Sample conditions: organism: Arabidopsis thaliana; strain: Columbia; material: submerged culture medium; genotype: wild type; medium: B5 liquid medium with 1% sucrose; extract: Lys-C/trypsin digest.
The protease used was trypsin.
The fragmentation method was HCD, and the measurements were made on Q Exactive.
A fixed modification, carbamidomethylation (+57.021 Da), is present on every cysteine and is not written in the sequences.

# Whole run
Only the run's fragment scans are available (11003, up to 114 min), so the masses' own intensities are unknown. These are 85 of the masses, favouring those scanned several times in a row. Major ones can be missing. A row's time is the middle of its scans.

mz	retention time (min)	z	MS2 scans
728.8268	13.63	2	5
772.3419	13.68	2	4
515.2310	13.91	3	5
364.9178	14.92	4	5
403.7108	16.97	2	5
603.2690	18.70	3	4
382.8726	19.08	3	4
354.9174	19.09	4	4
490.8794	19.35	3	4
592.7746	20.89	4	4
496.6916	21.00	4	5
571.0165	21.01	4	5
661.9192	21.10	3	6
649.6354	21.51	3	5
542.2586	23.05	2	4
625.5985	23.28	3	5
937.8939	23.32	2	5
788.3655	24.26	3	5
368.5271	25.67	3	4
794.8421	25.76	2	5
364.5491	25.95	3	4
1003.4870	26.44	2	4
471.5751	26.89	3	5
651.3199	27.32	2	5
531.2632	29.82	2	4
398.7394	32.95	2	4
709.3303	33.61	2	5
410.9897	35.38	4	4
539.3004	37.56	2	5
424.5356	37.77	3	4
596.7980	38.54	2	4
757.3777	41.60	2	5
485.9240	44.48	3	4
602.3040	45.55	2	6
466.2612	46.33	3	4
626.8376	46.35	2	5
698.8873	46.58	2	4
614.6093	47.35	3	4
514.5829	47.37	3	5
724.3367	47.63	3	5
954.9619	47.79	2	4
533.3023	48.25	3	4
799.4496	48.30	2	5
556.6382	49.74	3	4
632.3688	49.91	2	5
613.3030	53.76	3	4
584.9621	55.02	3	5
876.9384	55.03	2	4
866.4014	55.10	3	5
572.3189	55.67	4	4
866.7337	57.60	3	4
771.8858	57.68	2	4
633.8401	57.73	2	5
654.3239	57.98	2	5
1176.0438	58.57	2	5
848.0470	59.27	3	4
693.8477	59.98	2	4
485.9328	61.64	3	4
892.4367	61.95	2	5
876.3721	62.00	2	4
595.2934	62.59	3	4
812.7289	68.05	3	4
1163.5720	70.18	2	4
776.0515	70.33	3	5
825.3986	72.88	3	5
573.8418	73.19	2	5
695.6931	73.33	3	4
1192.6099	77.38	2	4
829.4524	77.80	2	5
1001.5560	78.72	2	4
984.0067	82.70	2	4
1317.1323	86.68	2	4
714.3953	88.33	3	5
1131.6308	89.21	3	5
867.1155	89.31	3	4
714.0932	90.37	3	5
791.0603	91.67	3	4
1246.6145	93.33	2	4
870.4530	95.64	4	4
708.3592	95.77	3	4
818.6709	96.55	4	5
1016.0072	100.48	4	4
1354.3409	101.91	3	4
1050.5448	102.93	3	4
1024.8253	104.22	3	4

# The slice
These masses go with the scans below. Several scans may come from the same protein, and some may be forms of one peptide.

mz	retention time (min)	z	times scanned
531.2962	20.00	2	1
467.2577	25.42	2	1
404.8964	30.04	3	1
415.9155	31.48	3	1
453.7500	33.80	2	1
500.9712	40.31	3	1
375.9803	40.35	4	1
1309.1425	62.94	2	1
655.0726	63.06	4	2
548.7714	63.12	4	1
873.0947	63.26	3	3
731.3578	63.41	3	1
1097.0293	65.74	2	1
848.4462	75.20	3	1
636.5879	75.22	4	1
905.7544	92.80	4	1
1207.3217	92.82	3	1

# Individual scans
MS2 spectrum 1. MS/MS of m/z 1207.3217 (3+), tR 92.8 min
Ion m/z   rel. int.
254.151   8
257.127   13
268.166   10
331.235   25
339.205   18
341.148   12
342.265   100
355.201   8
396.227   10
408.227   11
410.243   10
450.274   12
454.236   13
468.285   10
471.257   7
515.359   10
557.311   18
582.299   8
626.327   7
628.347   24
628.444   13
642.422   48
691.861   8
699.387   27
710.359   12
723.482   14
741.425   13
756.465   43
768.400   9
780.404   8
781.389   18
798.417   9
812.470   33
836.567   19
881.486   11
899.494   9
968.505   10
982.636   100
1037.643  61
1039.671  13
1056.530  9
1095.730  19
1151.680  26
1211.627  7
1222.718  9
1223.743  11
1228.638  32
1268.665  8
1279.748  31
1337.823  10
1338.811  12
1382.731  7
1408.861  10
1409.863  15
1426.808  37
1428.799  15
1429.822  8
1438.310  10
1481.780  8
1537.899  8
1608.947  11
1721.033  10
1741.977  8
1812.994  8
First choice: APAVAFAALSSQNPGVITIANTVFGANPAINPTILAK
Match probability: 90%
Protein: Germin-like protein subfamily 1 member 11 (At5g38940, Q9FMA8, Arabidopsis thaliana)
Matched peaks:
254.151: internal PGV
268.166: internal PAV
331.235: y3
339.205: b4
396.227: internal NPAI
410.243: b5
468.285: internal PGVIT
557.311: b6
628.347: b7
642.422: y6
699.387: b8
756.465: y7
812.470: b9
881.486: b10-H2O
899.494: b10
1037.643: y10
1151.680: y11
1211.627: b13-NH3
1222.718: y12
1228.638: b13
1279.748: y13
1382.731: b15
1426.808: y14
1481.780: b16

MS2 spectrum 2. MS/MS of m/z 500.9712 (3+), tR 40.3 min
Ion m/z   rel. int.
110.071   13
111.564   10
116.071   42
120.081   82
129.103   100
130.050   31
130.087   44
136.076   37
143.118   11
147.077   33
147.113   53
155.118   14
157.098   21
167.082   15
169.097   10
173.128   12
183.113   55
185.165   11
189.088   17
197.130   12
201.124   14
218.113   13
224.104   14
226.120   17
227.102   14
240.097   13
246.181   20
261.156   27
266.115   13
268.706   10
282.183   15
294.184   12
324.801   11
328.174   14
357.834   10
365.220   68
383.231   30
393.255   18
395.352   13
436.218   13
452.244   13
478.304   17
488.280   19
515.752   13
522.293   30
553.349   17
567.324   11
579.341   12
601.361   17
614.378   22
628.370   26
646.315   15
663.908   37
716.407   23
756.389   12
First choice: VRVFVDGNRIVVK
Match probability: 90%
Protein: Protease inhibitor (At2g38870, Q9ZV18, Arabidopsis thaliana)
Matched peaks:
120.081: F immonium
129.103: y1-H2O
130.087: y1-NH3
147.113: y1
173.128: y3^2
246.181: y2
328.174: internal GNR
393.255: y7^2
522.293: b9^2
628.370: b11^2
716.407: b6

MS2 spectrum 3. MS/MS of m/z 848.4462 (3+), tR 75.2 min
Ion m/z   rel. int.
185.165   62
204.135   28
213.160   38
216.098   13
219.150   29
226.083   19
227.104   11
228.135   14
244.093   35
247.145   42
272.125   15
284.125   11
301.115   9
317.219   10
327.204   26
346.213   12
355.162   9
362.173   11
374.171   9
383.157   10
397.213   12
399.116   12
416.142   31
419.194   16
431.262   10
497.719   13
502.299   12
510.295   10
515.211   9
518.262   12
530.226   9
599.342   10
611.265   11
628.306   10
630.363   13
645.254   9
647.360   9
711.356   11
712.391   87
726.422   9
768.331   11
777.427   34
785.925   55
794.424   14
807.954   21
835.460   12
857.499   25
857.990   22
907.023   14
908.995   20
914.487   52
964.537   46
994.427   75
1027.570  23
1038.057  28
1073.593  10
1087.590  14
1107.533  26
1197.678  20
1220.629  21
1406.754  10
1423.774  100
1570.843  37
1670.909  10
First choice: VLNEGDVFVFPEGLIHFQANIGK
Match probability: 99%
Protein: Germin-like protein subfamily 1 member 11 (At5g38940, Q9FMA8, Arabidopsis thaliana) (or a close relative)
Matched peaks:
185.165: a2
204.135: y2
213.160: b2
216.098: internal NE-CO
219.150: internal VF-CO
226.083: internal NE-H2O
227.104: internal PE
228.135: internal LN
244.093: internal NE
247.145: internal VF
272.125: internal GDV
284.125: internal PEG
301.115: internal NEG
317.219: y3
327.204: b3
346.213: internal VFV
362.173: internal DVF
374.171: internal FPE
416.142: internal NEGD
419.194: internal GDVF
431.262: y4
502.299: y5
510.295: internal PEGLI
599.342: y11^2
611.265: b6-NH3
630.363: y6
712.391: y13^2
777.427: y7
785.925: y14^2
835.460: y15^2
908.995: y16^2
914.487: y8
1027.570: y9
1197.678: y11
1406.754: y13-NH3
1423.774: y13
1570.843: y14

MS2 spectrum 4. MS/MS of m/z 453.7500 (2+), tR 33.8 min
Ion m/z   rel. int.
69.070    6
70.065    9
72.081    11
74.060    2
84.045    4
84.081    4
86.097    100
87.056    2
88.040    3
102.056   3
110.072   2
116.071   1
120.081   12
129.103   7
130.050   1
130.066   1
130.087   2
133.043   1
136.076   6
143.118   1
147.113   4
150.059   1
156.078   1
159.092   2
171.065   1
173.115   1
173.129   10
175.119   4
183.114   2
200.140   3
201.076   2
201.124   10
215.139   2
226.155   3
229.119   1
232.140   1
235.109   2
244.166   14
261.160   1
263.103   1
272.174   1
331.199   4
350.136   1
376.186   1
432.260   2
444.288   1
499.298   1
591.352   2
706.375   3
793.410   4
First choice: ISDFLSPK
Match probability: 99%
Protein: Phosphoglycolate phosphatase 1B, chloroplastic (PGLP1B, P0DKC4, Arabidopsis thaliana)
Matched peaks:
70.065: P immonium
84.081: K-NH3 immonium
86.097: L/I immonium
88.040: D immonium
120.081: F immonium
129.103: y1-H2O
130.087: y1-NH3
147.113: y1
173.129: a2
183.114: b2-H2O
201.124: b2
226.155: y2-H2O
235.109: internal DF-CO
244.166: y2
261.160: internal FL
263.103: internal DF
331.199: y3
350.136: internal SDF
376.186: internal DFL
444.288: y4
591.352: y5
706.375: y6
793.410: y7

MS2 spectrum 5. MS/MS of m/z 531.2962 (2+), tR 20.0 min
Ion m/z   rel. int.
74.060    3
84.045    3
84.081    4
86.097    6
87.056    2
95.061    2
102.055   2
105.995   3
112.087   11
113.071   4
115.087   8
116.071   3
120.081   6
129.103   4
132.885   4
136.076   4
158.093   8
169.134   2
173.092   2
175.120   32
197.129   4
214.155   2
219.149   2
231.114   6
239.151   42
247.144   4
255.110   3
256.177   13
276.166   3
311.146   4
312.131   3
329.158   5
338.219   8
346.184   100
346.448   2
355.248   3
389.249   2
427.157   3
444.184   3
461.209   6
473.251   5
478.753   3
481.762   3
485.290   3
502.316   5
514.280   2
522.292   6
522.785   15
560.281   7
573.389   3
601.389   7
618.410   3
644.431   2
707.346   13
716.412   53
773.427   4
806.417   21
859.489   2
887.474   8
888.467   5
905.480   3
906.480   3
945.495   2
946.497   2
First choice: VRVFVDGNR
Match probability: 99%
Protein: Protease inhibitor (At2g38870, Q9ZV18, Arabidopsis thaliana)
Matched peaks:
87.056: N immonium
112.087: R-NH3 immonium
120.081: F immonium
158.093: y1-NH3
175.120: y1
219.149: internal VF-CO
239.151: b2-NH3
247.144: internal VF
256.177: b2
329.158: y3-NH3
338.219: b3-NH3
346.184: y3
355.248: b3
444.184: y4-NH3
461.209: y4
473.251: y8-NH3^2
481.762: y8^2
485.290: b4-NH3
502.316: b4
522.292: parent-H2O^2
522.785: parent-NH3^2
560.281: y5
573.389: a5
601.389: b5
707.346: y6
716.412: b6
773.427: b7
806.417: y7
887.474: b8
945.495: y8-NH3
946.497: y8-NH3 isotope

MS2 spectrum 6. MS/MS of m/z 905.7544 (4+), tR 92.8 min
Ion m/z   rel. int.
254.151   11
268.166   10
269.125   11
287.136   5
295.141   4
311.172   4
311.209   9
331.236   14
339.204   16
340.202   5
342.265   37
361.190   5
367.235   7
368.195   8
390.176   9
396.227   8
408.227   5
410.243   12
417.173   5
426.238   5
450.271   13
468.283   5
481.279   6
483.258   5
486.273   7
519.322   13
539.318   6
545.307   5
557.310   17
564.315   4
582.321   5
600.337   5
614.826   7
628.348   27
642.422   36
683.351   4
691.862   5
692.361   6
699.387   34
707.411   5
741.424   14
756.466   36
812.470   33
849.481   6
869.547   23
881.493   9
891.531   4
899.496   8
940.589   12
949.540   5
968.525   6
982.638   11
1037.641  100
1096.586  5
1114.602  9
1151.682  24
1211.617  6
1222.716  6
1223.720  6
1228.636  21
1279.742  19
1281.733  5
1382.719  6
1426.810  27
The same neutral mass as scan 1, at another charge and at about the same time. Shared peaks include that scan's y3, y6, y7, y10, y11, y12, y13 and y14.
First choice: APAVAFAALSSQNPGVITIANTVFGANPAINPTILAK
Match probability: 99%
Protein: Germin-like protein subfamily 1 member 11 (At5g38940, Q9FMA8, Arabidopsis thaliana)
Matched peaks:
254.151: internal PGV
268.166: internal PAV
269.125: internal NPG
287.136: internal ANT
311.209: a4
331.236: y3
339.204: b4
361.190: internal AFAA
367.235: internal PGVI
368.195: internal NPGV
390.176: internal FGAN
396.227: internal NPAI
410.243: b5
417.173: internal SSQN
426.238: internal INPT
468.283: internal PGVIT
486.273: internal PAVAF
519.322: y10^2
557.310: b6
628.348: b7
642.422: y6
699.387: b8
756.466: y7
812.470: b9
869.547: y8
881.493: b10-H2O
899.496: b10
940.589: y9
968.525: b11-H2O
1037.641: y10
1096.586: b12-H2O
1114.602: b12
1151.682: y11
1211.617: b13-NH3
1222.716: y12
1223.720: y12 isotope
1228.636: b13
1279.742: y13
1382.719: b15
1426.810: y14

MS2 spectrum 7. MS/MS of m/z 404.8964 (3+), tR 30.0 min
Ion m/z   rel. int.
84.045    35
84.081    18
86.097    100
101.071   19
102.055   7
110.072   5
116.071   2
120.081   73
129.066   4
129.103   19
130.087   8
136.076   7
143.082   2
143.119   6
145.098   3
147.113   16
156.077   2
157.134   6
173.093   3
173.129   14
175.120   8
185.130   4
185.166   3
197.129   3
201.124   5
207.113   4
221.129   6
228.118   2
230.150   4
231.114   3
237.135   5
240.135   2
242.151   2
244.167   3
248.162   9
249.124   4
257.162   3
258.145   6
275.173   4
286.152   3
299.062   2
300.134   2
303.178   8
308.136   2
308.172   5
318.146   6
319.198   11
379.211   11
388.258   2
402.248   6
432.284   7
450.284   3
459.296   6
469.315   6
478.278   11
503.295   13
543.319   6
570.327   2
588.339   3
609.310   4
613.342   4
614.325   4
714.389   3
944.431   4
First choice: VHAAVFEAIQK
Match probability: 99%
Protein: Thiol:disulfide interchange protein DsbA (dsbA, O52376, Pseudomonas syringae)
Matched peaks:
84.045: E-H2O immonium
84.081: K-NH3 immonium
86.097: L/I immonium
101.071: Q immonium
102.055: E immonium
110.072: H immonium
120.081: F immonium
129.103: y1-H2O
130.087: y1-NH3
143.082: internal AA
147.113: y1
157.134: internal AI-CO
185.130: internal AI
230.150: y4^2
237.135: b2
242.151: internal IQ
257.162: y2-H2O
258.145: y2-NH3
275.173: y2
308.172: b3
379.211: b4
388.258: y3
450.284: a5
459.296: y4
478.278: b5
570.327: y5-H2O
588.339: y5

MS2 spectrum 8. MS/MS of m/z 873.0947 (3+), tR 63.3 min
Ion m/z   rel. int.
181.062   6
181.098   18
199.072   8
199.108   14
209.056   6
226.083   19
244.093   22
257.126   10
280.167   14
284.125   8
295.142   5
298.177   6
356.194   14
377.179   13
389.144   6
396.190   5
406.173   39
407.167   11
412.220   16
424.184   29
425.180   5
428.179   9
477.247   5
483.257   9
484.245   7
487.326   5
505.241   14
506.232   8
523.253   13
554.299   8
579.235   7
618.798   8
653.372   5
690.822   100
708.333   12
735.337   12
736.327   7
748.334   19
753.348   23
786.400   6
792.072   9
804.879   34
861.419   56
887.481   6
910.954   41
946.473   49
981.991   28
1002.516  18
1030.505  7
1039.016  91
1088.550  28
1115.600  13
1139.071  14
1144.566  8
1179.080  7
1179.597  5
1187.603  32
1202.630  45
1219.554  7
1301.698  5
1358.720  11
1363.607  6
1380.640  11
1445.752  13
First choice: ENPTVNAAVILDGSPVTADFRCDR
Match probability: 99%
Protein: Protease inhibitor (At2g38870, Q9ZV18, Arabidopsis thaliana)
Matched peaks:
181.098: internal PT-H2O
199.108: internal PT
226.083: b2-H2O
244.093: b2
257.126: internal NAA
280.167: internal PTV-H2O
298.177: internal PTV
356.194: internal VNAA
377.179: y5^2
412.220: internal NPTV
424.184: b4-H2O
483.257: internal PTVNA
484.245: internal PVTAD
523.253: b5-H2O
579.235: internal DFRC
618.798: y10^2
690.822: y12^2
708.333: b7-H2O
735.337: y5-H2O
736.327: y5-NH3
748.334: y13^2
753.348: y5
792.072: y22^3
804.879: y14^2
861.419: y15^2
910.954: y16^2
946.473: y17^2
981.991: y18^2
1030.505: y19-NH3^2
1039.016: y19^2
1088.550: y20^2
1139.071: y21^2
1179.080: y22-NH3^2
1187.603: y22^2
1219.554: y10-NH3
1363.607: y12-NH3
1380.640: y12

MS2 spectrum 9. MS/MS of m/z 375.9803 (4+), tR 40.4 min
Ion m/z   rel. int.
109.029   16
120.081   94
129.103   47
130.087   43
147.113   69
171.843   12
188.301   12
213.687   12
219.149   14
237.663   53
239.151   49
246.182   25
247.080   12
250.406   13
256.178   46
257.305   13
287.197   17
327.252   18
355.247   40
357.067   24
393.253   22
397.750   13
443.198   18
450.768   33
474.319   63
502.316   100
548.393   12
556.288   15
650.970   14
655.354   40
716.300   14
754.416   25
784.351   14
The same neutral mass as scan 2, at another charge and at about the same time. Shared peaks include that scan's y1, y2 and y7^2.
First choice: VRVFVDGNRIVVK
Match probability: 99%
Protein: Protease inhibitor (At2g38870, Q9ZV18, Arabidopsis thaliana)
Matched peaks:
120.081: F immonium
129.103: y1-H2O
130.087: y1-NH3
147.113: y1
239.151: b2-NH3
246.182: y2
256.178: b2
327.252: a3
355.247: b3
393.253: y7^2
443.198: internal DGNR
450.768: y8^2
474.319: a4
502.316: b4

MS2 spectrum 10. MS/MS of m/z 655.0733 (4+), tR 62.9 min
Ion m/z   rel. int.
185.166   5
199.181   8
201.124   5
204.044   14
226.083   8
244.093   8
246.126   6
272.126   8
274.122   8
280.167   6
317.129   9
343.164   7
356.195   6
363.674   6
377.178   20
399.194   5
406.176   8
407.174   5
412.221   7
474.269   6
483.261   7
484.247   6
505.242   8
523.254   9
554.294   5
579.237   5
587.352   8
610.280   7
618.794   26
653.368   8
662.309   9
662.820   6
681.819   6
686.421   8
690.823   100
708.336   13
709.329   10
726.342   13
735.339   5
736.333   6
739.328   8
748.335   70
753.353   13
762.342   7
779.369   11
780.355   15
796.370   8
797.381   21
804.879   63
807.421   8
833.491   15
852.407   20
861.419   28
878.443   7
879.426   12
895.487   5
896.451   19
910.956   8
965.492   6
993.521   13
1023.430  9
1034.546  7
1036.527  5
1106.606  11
The same neutral mass as scan 8, in a different charge state and at about the same time. The peaks in common include that scan's y5, y5^2, y10^2, y12^2, y13^2, y14^2, y15^2 and y16^2.
First choice: ENPTVNAAVILDGSPVTADFRCDR
Match probability: 90%
Protein: Protease inhibitor (At2g38870, Q9ZV18, Arabidopsis thaliana)
Matched peaks:
201.124: internal TV
226.083: b2-H2O
244.093: b2
356.195: internal VNAA
377.178: y5^2
412.221: internal NPTV
483.261: internal PTVNA
523.254: b5-H2O
554.294: internal PTVNAA
579.237: internal DFRC
610.280: y10-NH3^2
618.794: y10^2
662.309: y11^2
681.819: y12-H2O^2
690.823: y12^2
708.336: b7-H2O
726.342: b7
735.339: y5-H2O
739.328: y13-H2O^2
748.335: y13^2
753.353: y5
779.369: b8-H2O
780.355: b8-NH3
796.370: y14-NH3^2
797.381: b8
804.879: y14^2
852.407: y15-H2O^2
861.419: y15^2
878.443: b9-H2O
879.426: b9-NH3
896.451: b9
910.956: y16^2
1023.430: y8-NH3
Likely co-fragmented peptide: DGVAIGAFAAMER [z=2] - b3 272.126, b4 343.164, y9 965.492, y10 1036.527

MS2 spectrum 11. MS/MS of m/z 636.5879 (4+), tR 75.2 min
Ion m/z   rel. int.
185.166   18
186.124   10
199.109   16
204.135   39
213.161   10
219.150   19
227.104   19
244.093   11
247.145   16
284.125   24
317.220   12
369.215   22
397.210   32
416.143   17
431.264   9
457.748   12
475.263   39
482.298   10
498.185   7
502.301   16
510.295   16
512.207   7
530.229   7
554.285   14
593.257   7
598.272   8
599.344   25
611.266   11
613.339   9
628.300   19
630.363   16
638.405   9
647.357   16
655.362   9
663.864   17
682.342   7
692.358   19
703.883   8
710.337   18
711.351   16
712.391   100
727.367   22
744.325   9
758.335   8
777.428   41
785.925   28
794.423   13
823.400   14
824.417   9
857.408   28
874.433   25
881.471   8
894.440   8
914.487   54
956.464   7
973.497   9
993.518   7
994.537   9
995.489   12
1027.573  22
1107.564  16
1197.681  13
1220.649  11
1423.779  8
The same neutral mass as scan 3, in a different charge state and at about the same time. Recurring here: that scan's y7, y8, y9, y11, y11^2, y13, y13^2 and y14^2.
First choice: VLNEGDVFVFPEGLIHFQANIGK
Match probability: 99%
Protein: Germin-like protein subfamily 1 member 11 (At5g38940, Q9FMA8, Arabidopsis thaliana) (or a close relative)
Matched peaks:
185.166: a2
186.124: y2-H2O
199.109: internal PE-CO
204.135: y2
213.161: b2
219.150: internal VF-CO
227.104: internal PE
244.093: internal NE
247.145: internal VF
284.125: internal PEG
317.220: y3
397.210: internal PEGL
416.143: internal NEGD
431.264: y4
457.748: y8^2
475.263: y13^3
502.301: y5
510.295: internal PEGLI
599.344: y11^2
611.266: b6-NH3
613.339: y6-NH3
628.300: b6
630.363: y6
647.357: internal PEGLIH
663.864: y12^2
703.883: y13-NH3^2
710.337: b7-NH3
712.391: y13^2
727.367: b7
777.428: y7
785.925: y14^2
857.408: b8-NH3
874.433: b8
914.487: y8
973.497: b9
1027.573: y9
1197.681: y11
1423.779: y13

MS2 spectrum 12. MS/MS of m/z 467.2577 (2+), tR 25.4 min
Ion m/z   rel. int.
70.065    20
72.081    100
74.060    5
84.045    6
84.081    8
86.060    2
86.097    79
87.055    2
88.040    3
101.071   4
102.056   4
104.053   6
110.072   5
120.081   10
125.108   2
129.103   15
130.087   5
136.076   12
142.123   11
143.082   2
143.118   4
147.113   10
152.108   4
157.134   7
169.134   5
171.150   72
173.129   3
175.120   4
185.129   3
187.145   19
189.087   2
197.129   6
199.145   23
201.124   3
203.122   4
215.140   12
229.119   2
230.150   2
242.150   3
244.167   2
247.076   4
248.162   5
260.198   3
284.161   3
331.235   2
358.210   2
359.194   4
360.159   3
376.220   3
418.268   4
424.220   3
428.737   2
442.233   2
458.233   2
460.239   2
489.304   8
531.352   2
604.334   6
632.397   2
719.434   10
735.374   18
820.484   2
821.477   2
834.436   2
First choice: VVMDLQTK
Match probability: 99%
Protein: Germin-like protein subfamily 1 member 11 (At5g38940, Q9FMA8, Arabidopsis thaliana) (or a close relative)
Matched peaks:
72.081: V immonium
74.060: T immonium
84.045: Q-NH3 immonium
84.081: K-NH3 immonium
86.097: L/I immonium
88.040: D immonium
101.071: Q immonium
104.053: M immonium
129.103: y1-H2O
130.087: y1-NH3
147.113: y1
171.150: a2
199.145: b2
201.124: internal DL-CO
229.119: internal DL
230.150: y2-H2O
242.150: internal LQ
247.076: internal MD
248.162: y2
358.210: y3-H2O
359.194: y3-NH3
360.159: internal MDL
376.220: y3
489.304: y4
604.334: y5
735.374: y6
834.436: y7

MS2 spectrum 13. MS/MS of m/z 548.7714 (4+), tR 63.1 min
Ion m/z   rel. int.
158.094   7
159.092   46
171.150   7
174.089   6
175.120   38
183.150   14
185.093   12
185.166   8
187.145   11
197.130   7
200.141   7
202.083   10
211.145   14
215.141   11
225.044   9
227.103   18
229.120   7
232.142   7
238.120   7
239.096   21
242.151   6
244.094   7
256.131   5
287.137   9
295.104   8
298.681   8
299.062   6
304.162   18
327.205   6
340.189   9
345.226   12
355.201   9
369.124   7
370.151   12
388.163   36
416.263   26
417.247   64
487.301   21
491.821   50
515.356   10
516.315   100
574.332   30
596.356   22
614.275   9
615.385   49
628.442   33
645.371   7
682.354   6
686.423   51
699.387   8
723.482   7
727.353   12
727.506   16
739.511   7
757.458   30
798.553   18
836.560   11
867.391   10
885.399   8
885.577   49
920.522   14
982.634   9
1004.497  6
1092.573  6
First choice: NSWPELTGTNGDYAAVVIER
Match probability: 99%
Protein: Protease inhibitor (At2g38870, Q9ZV18, Arabidopsis thaliana)
Matched peaks:
158.094: y1-NH3
159.092: W immonium
174.089: a2
175.120: y1
187.145: internal LT-CO
197.130: internal LT-H2O
202.083: b2
215.141: internal LT
227.103: internal PE
242.151: internal AAV
287.137: y2-NH3
304.162: y2
340.189: internal PEL
370.151: b3-H2O
388.163: b3
417.247: y3
516.315: y4
615.385: y5
686.423: y6
757.458: y7
920.522: y8
1092.573: y10

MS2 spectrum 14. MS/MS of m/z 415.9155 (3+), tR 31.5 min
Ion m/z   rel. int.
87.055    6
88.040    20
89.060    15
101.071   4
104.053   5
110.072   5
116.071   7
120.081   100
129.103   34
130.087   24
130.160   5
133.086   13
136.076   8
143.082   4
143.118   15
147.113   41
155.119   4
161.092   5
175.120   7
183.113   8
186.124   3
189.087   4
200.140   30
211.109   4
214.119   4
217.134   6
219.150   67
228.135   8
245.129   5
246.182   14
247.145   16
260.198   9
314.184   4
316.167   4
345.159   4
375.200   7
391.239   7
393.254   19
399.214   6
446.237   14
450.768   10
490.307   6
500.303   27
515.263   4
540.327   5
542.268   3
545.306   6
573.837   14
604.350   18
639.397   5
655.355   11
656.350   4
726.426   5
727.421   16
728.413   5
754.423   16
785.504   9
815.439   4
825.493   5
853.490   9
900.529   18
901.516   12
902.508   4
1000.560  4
Relative to scan 2, the neutral mass is about 255.17 Da lighter. The peaks in common include scan 2's y1, y2 and y7^2.
First choice: VFVDGNRIVVK
Match probability: 99%
Protein: Protease inhibitor (At2g38870, Q9ZV18, Arabidopsis thaliana)
Matched peaks:
87.055: N immonium
88.040: D immonium
120.081: F immonium
129.103: y1-H2O
130.087: y1-NH3
147.113: y1
219.150: a2
246.182: y2
247.145: b2
393.254: y7^2
450.768: y8^2
500.303: y9^2
573.837: y10^2
785.504: y7
900.529: y8
1000.560: b9

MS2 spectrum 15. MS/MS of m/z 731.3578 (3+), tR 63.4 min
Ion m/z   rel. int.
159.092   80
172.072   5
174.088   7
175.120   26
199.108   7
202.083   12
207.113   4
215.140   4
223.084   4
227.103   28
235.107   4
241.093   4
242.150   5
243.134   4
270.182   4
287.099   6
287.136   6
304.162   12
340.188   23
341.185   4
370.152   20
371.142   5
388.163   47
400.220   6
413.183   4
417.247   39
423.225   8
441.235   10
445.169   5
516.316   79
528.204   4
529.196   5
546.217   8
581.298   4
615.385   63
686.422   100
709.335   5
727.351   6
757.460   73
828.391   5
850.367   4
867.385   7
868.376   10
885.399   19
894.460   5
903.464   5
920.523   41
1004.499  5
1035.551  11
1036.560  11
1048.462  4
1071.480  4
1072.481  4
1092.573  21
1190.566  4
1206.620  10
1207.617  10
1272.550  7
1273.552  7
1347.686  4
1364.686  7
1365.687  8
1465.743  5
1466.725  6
Same neutral mass as scan 13, at another charge and at about the same time. Shared peaks include scan 13's y2, y3, y4, y5, y6, y7, y8 and y10.
First choice: NSWPELTGTNGDYAAVVIER
Match probability: 99%
Protein: Protease inhibitor (At2g38870, Q9ZV18, Arabidopsis thaliana)
Matched peaks:
159.092: W immonium
172.072: internal NG
174.088: a2
175.120: y1
199.108: internal PE-CO
202.083: b2
207.113: internal YA-CO
215.140: internal LT
227.103: internal PE
235.107: internal YA
242.150: internal AAV
243.134: internal EL
270.182: internal AVV
287.099: internal NGD
287.136: y2-NH3
304.162: y2
340.188: internal PEL
370.152: b3-H2O
388.163: b3
400.220: y3-NH3
413.183: internal WPE
417.247: y3
441.235: internal PELT
516.316: y4
615.385: y5
686.422: y6
709.335: b6-H2O
757.460: y7
828.391: b7
920.523: y8
1035.551: y9
1036.560: y9 isotope
1092.573: y10
1206.620: y11
1207.617: y11 isotope
1272.550: b12
1273.552: b12 isotope
1364.686: y13
1365.687: y13 isotope
1465.743: y14

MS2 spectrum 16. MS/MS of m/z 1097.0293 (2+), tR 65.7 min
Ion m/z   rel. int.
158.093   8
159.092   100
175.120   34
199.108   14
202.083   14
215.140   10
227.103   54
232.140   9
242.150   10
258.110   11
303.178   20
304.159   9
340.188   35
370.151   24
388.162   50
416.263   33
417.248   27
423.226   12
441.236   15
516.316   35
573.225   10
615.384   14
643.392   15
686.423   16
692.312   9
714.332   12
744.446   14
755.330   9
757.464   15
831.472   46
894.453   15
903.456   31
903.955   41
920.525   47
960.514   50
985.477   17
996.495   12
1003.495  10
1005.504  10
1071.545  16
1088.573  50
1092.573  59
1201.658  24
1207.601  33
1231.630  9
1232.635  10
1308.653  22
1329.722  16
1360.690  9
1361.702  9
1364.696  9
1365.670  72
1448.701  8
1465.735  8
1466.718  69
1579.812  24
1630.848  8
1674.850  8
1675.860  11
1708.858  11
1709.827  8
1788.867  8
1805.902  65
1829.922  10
Compared with scan 13, this peptide measures about 0.99 Da heavier. The peaks in common include scan 13's y2, y3, y4, y5, y6, y7, y8 and y10.
First choice: NSWPELTGTN[Deamidated]GDYAAVVIER
Match probability: 99%
Protein: Protease inhibitor (At2g38870, Q9ZV18, Arabidopsis thaliana)
Matched peaks:
158.093: y1-NH3
159.092: W immonium
175.120: y1
199.108: internal PE-CO
202.083: b2
215.140: internal LT
227.103: internal PE
242.150: internal AAV
304.159: y2
340.188: internal PEL
370.151: b3-H2O
388.162: b3
417.248: y3
441.236: internal PELT
516.316: y4
615.384: y5
686.423: y6
757.464: y7
894.453: y17-H2O^2
903.456: y17^2
903.955: y17^2 isotope
920.525: y8
996.495: y18^2
1092.573: y10
1207.601: y11
1308.653: y12
1365.670: y13
1448.701: y14-H2O
1466.718: y14
1579.812: y15
1708.858: y16
1788.867: y17-NH3
1805.902: y17

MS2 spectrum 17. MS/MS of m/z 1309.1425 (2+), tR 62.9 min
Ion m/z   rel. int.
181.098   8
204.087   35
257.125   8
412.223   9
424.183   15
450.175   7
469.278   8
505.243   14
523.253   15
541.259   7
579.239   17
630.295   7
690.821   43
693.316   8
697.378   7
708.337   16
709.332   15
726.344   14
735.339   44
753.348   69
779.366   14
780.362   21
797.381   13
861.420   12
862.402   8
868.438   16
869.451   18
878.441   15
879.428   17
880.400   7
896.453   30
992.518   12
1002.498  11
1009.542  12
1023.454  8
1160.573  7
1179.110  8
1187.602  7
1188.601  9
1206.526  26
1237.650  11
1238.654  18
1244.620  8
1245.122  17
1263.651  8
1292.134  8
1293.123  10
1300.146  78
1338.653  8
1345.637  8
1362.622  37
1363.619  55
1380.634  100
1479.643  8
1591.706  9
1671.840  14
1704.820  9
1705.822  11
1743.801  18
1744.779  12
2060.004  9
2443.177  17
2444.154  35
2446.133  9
The same neutral mass as scan 10, at another charge and at about the same time. Shared peaks include scan 10's b7, b8, b9, y5, y12^2 and y15^2.
First choice: ENPTVNAAVILDGSPVTADFRCDR
Match probability: 90%
Protein: Protease inhibitor (At2g38870, Q9ZV18, Arabidopsis thaliana)
Matched peaks:
257.125: internal NAA
412.223: internal NPTV
424.183: b4-H2O
450.175: y3
523.253: b5-H2O
541.259: b5
579.239: internal DFRC
690.821: y12^2
708.337: b7-H2O
726.344: b7
735.339: y5-H2O
753.348: y5
779.366: b8-H2O
780.362: b8-NH3
797.381: b8
861.420: y15^2
878.441: b9-H2O
879.428: b9-NH3
896.453: b9
992.518: b10-NH3
1009.542: b10
1187.602: y22^2
1237.650: b12
1244.620: y23^2
1245.122: y23^2 isotope
1300.146: parent-H2O^2
1362.622: y12-H2O
1363.619: y12-NH3
1380.634: y12
1591.706: y14-NH3
1704.820: y15-NH3
1705.822: y15-NH3 isotope
2060.004: y19-NH3
2443.177: b23

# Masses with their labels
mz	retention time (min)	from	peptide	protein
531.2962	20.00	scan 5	VRVFVDGNR	Protease inhibitor (Q9ZV18)
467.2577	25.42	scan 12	VVMDLQTK	At5g38940 (or a close relative)
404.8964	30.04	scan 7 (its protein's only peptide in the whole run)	VHAAVFEAIQK	dsbA (rests on one peptide)
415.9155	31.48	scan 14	VFVDGNRIVVK	Protease inhibitor (Q9ZV18)
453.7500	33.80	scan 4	ISDFLSPK	PGLP1B
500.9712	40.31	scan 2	VRVFVDGNRIVVK	Protease inhibitor (Q9ZV18)
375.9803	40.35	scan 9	VRVFVDGNRIVVK	Protease inhibitor (Q9ZV18)
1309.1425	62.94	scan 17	ENPTVNAAVILDGSPVTADFRCDR	Protease inhibitor (Q9ZV18)
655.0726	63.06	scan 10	ENPTVNAAVILDGSPVTADFRCDR	Protease inhibitor (Q9ZV18)
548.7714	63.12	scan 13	NSWPELTGTNGDYAAVVIER	Protease inhibitor (Q9ZV18)
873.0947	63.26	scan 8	ENPTVNAAVILDGSPVTADFRCDR	Protease inhibitor (Q9ZV18)
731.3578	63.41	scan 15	NSWPELTGTNGDYAAVVIER	Protease inhibitor (Q9ZV18)
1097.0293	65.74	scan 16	NSWPELTGTN[Deamidated]GDYAAVVIER	Protease inhibitor (Q9ZV18)
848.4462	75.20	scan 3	VLNEGDVFVFPEGLIHFQANIGK	At5g38940 (or a close relative)
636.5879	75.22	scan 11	VLNEGDVFVFPEGLIHFQANIGK	At5g38940 (or a close relative)
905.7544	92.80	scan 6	APAVAFAALSSQNPGVITIANTVFGANPAINPTILAK	At5g38940
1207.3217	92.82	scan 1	APAVAFAALSSQNPGVITIANTVFGANPAINPTILAK	At5g38940

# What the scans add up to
- Scans 1, 3, 6, 11 and 12: 3 peptides of Germin-like protein subfamily 1 member 11 (At5g38940, Q9FMA8, Arabidopsis thaliana). These scans cover residues 146-205 and 213-220 of its 223 residues. 2 of the peptides could also come from a close relative.
- Scans 2, 5, 8, 9, 10, 13, 14, 15, 16 and 17: 5 peptides of Protease inhibitor (At2g38870, Q9ZV18, Arabidopsis thaliana). These scans cover residues 9-65 of its 70 residues.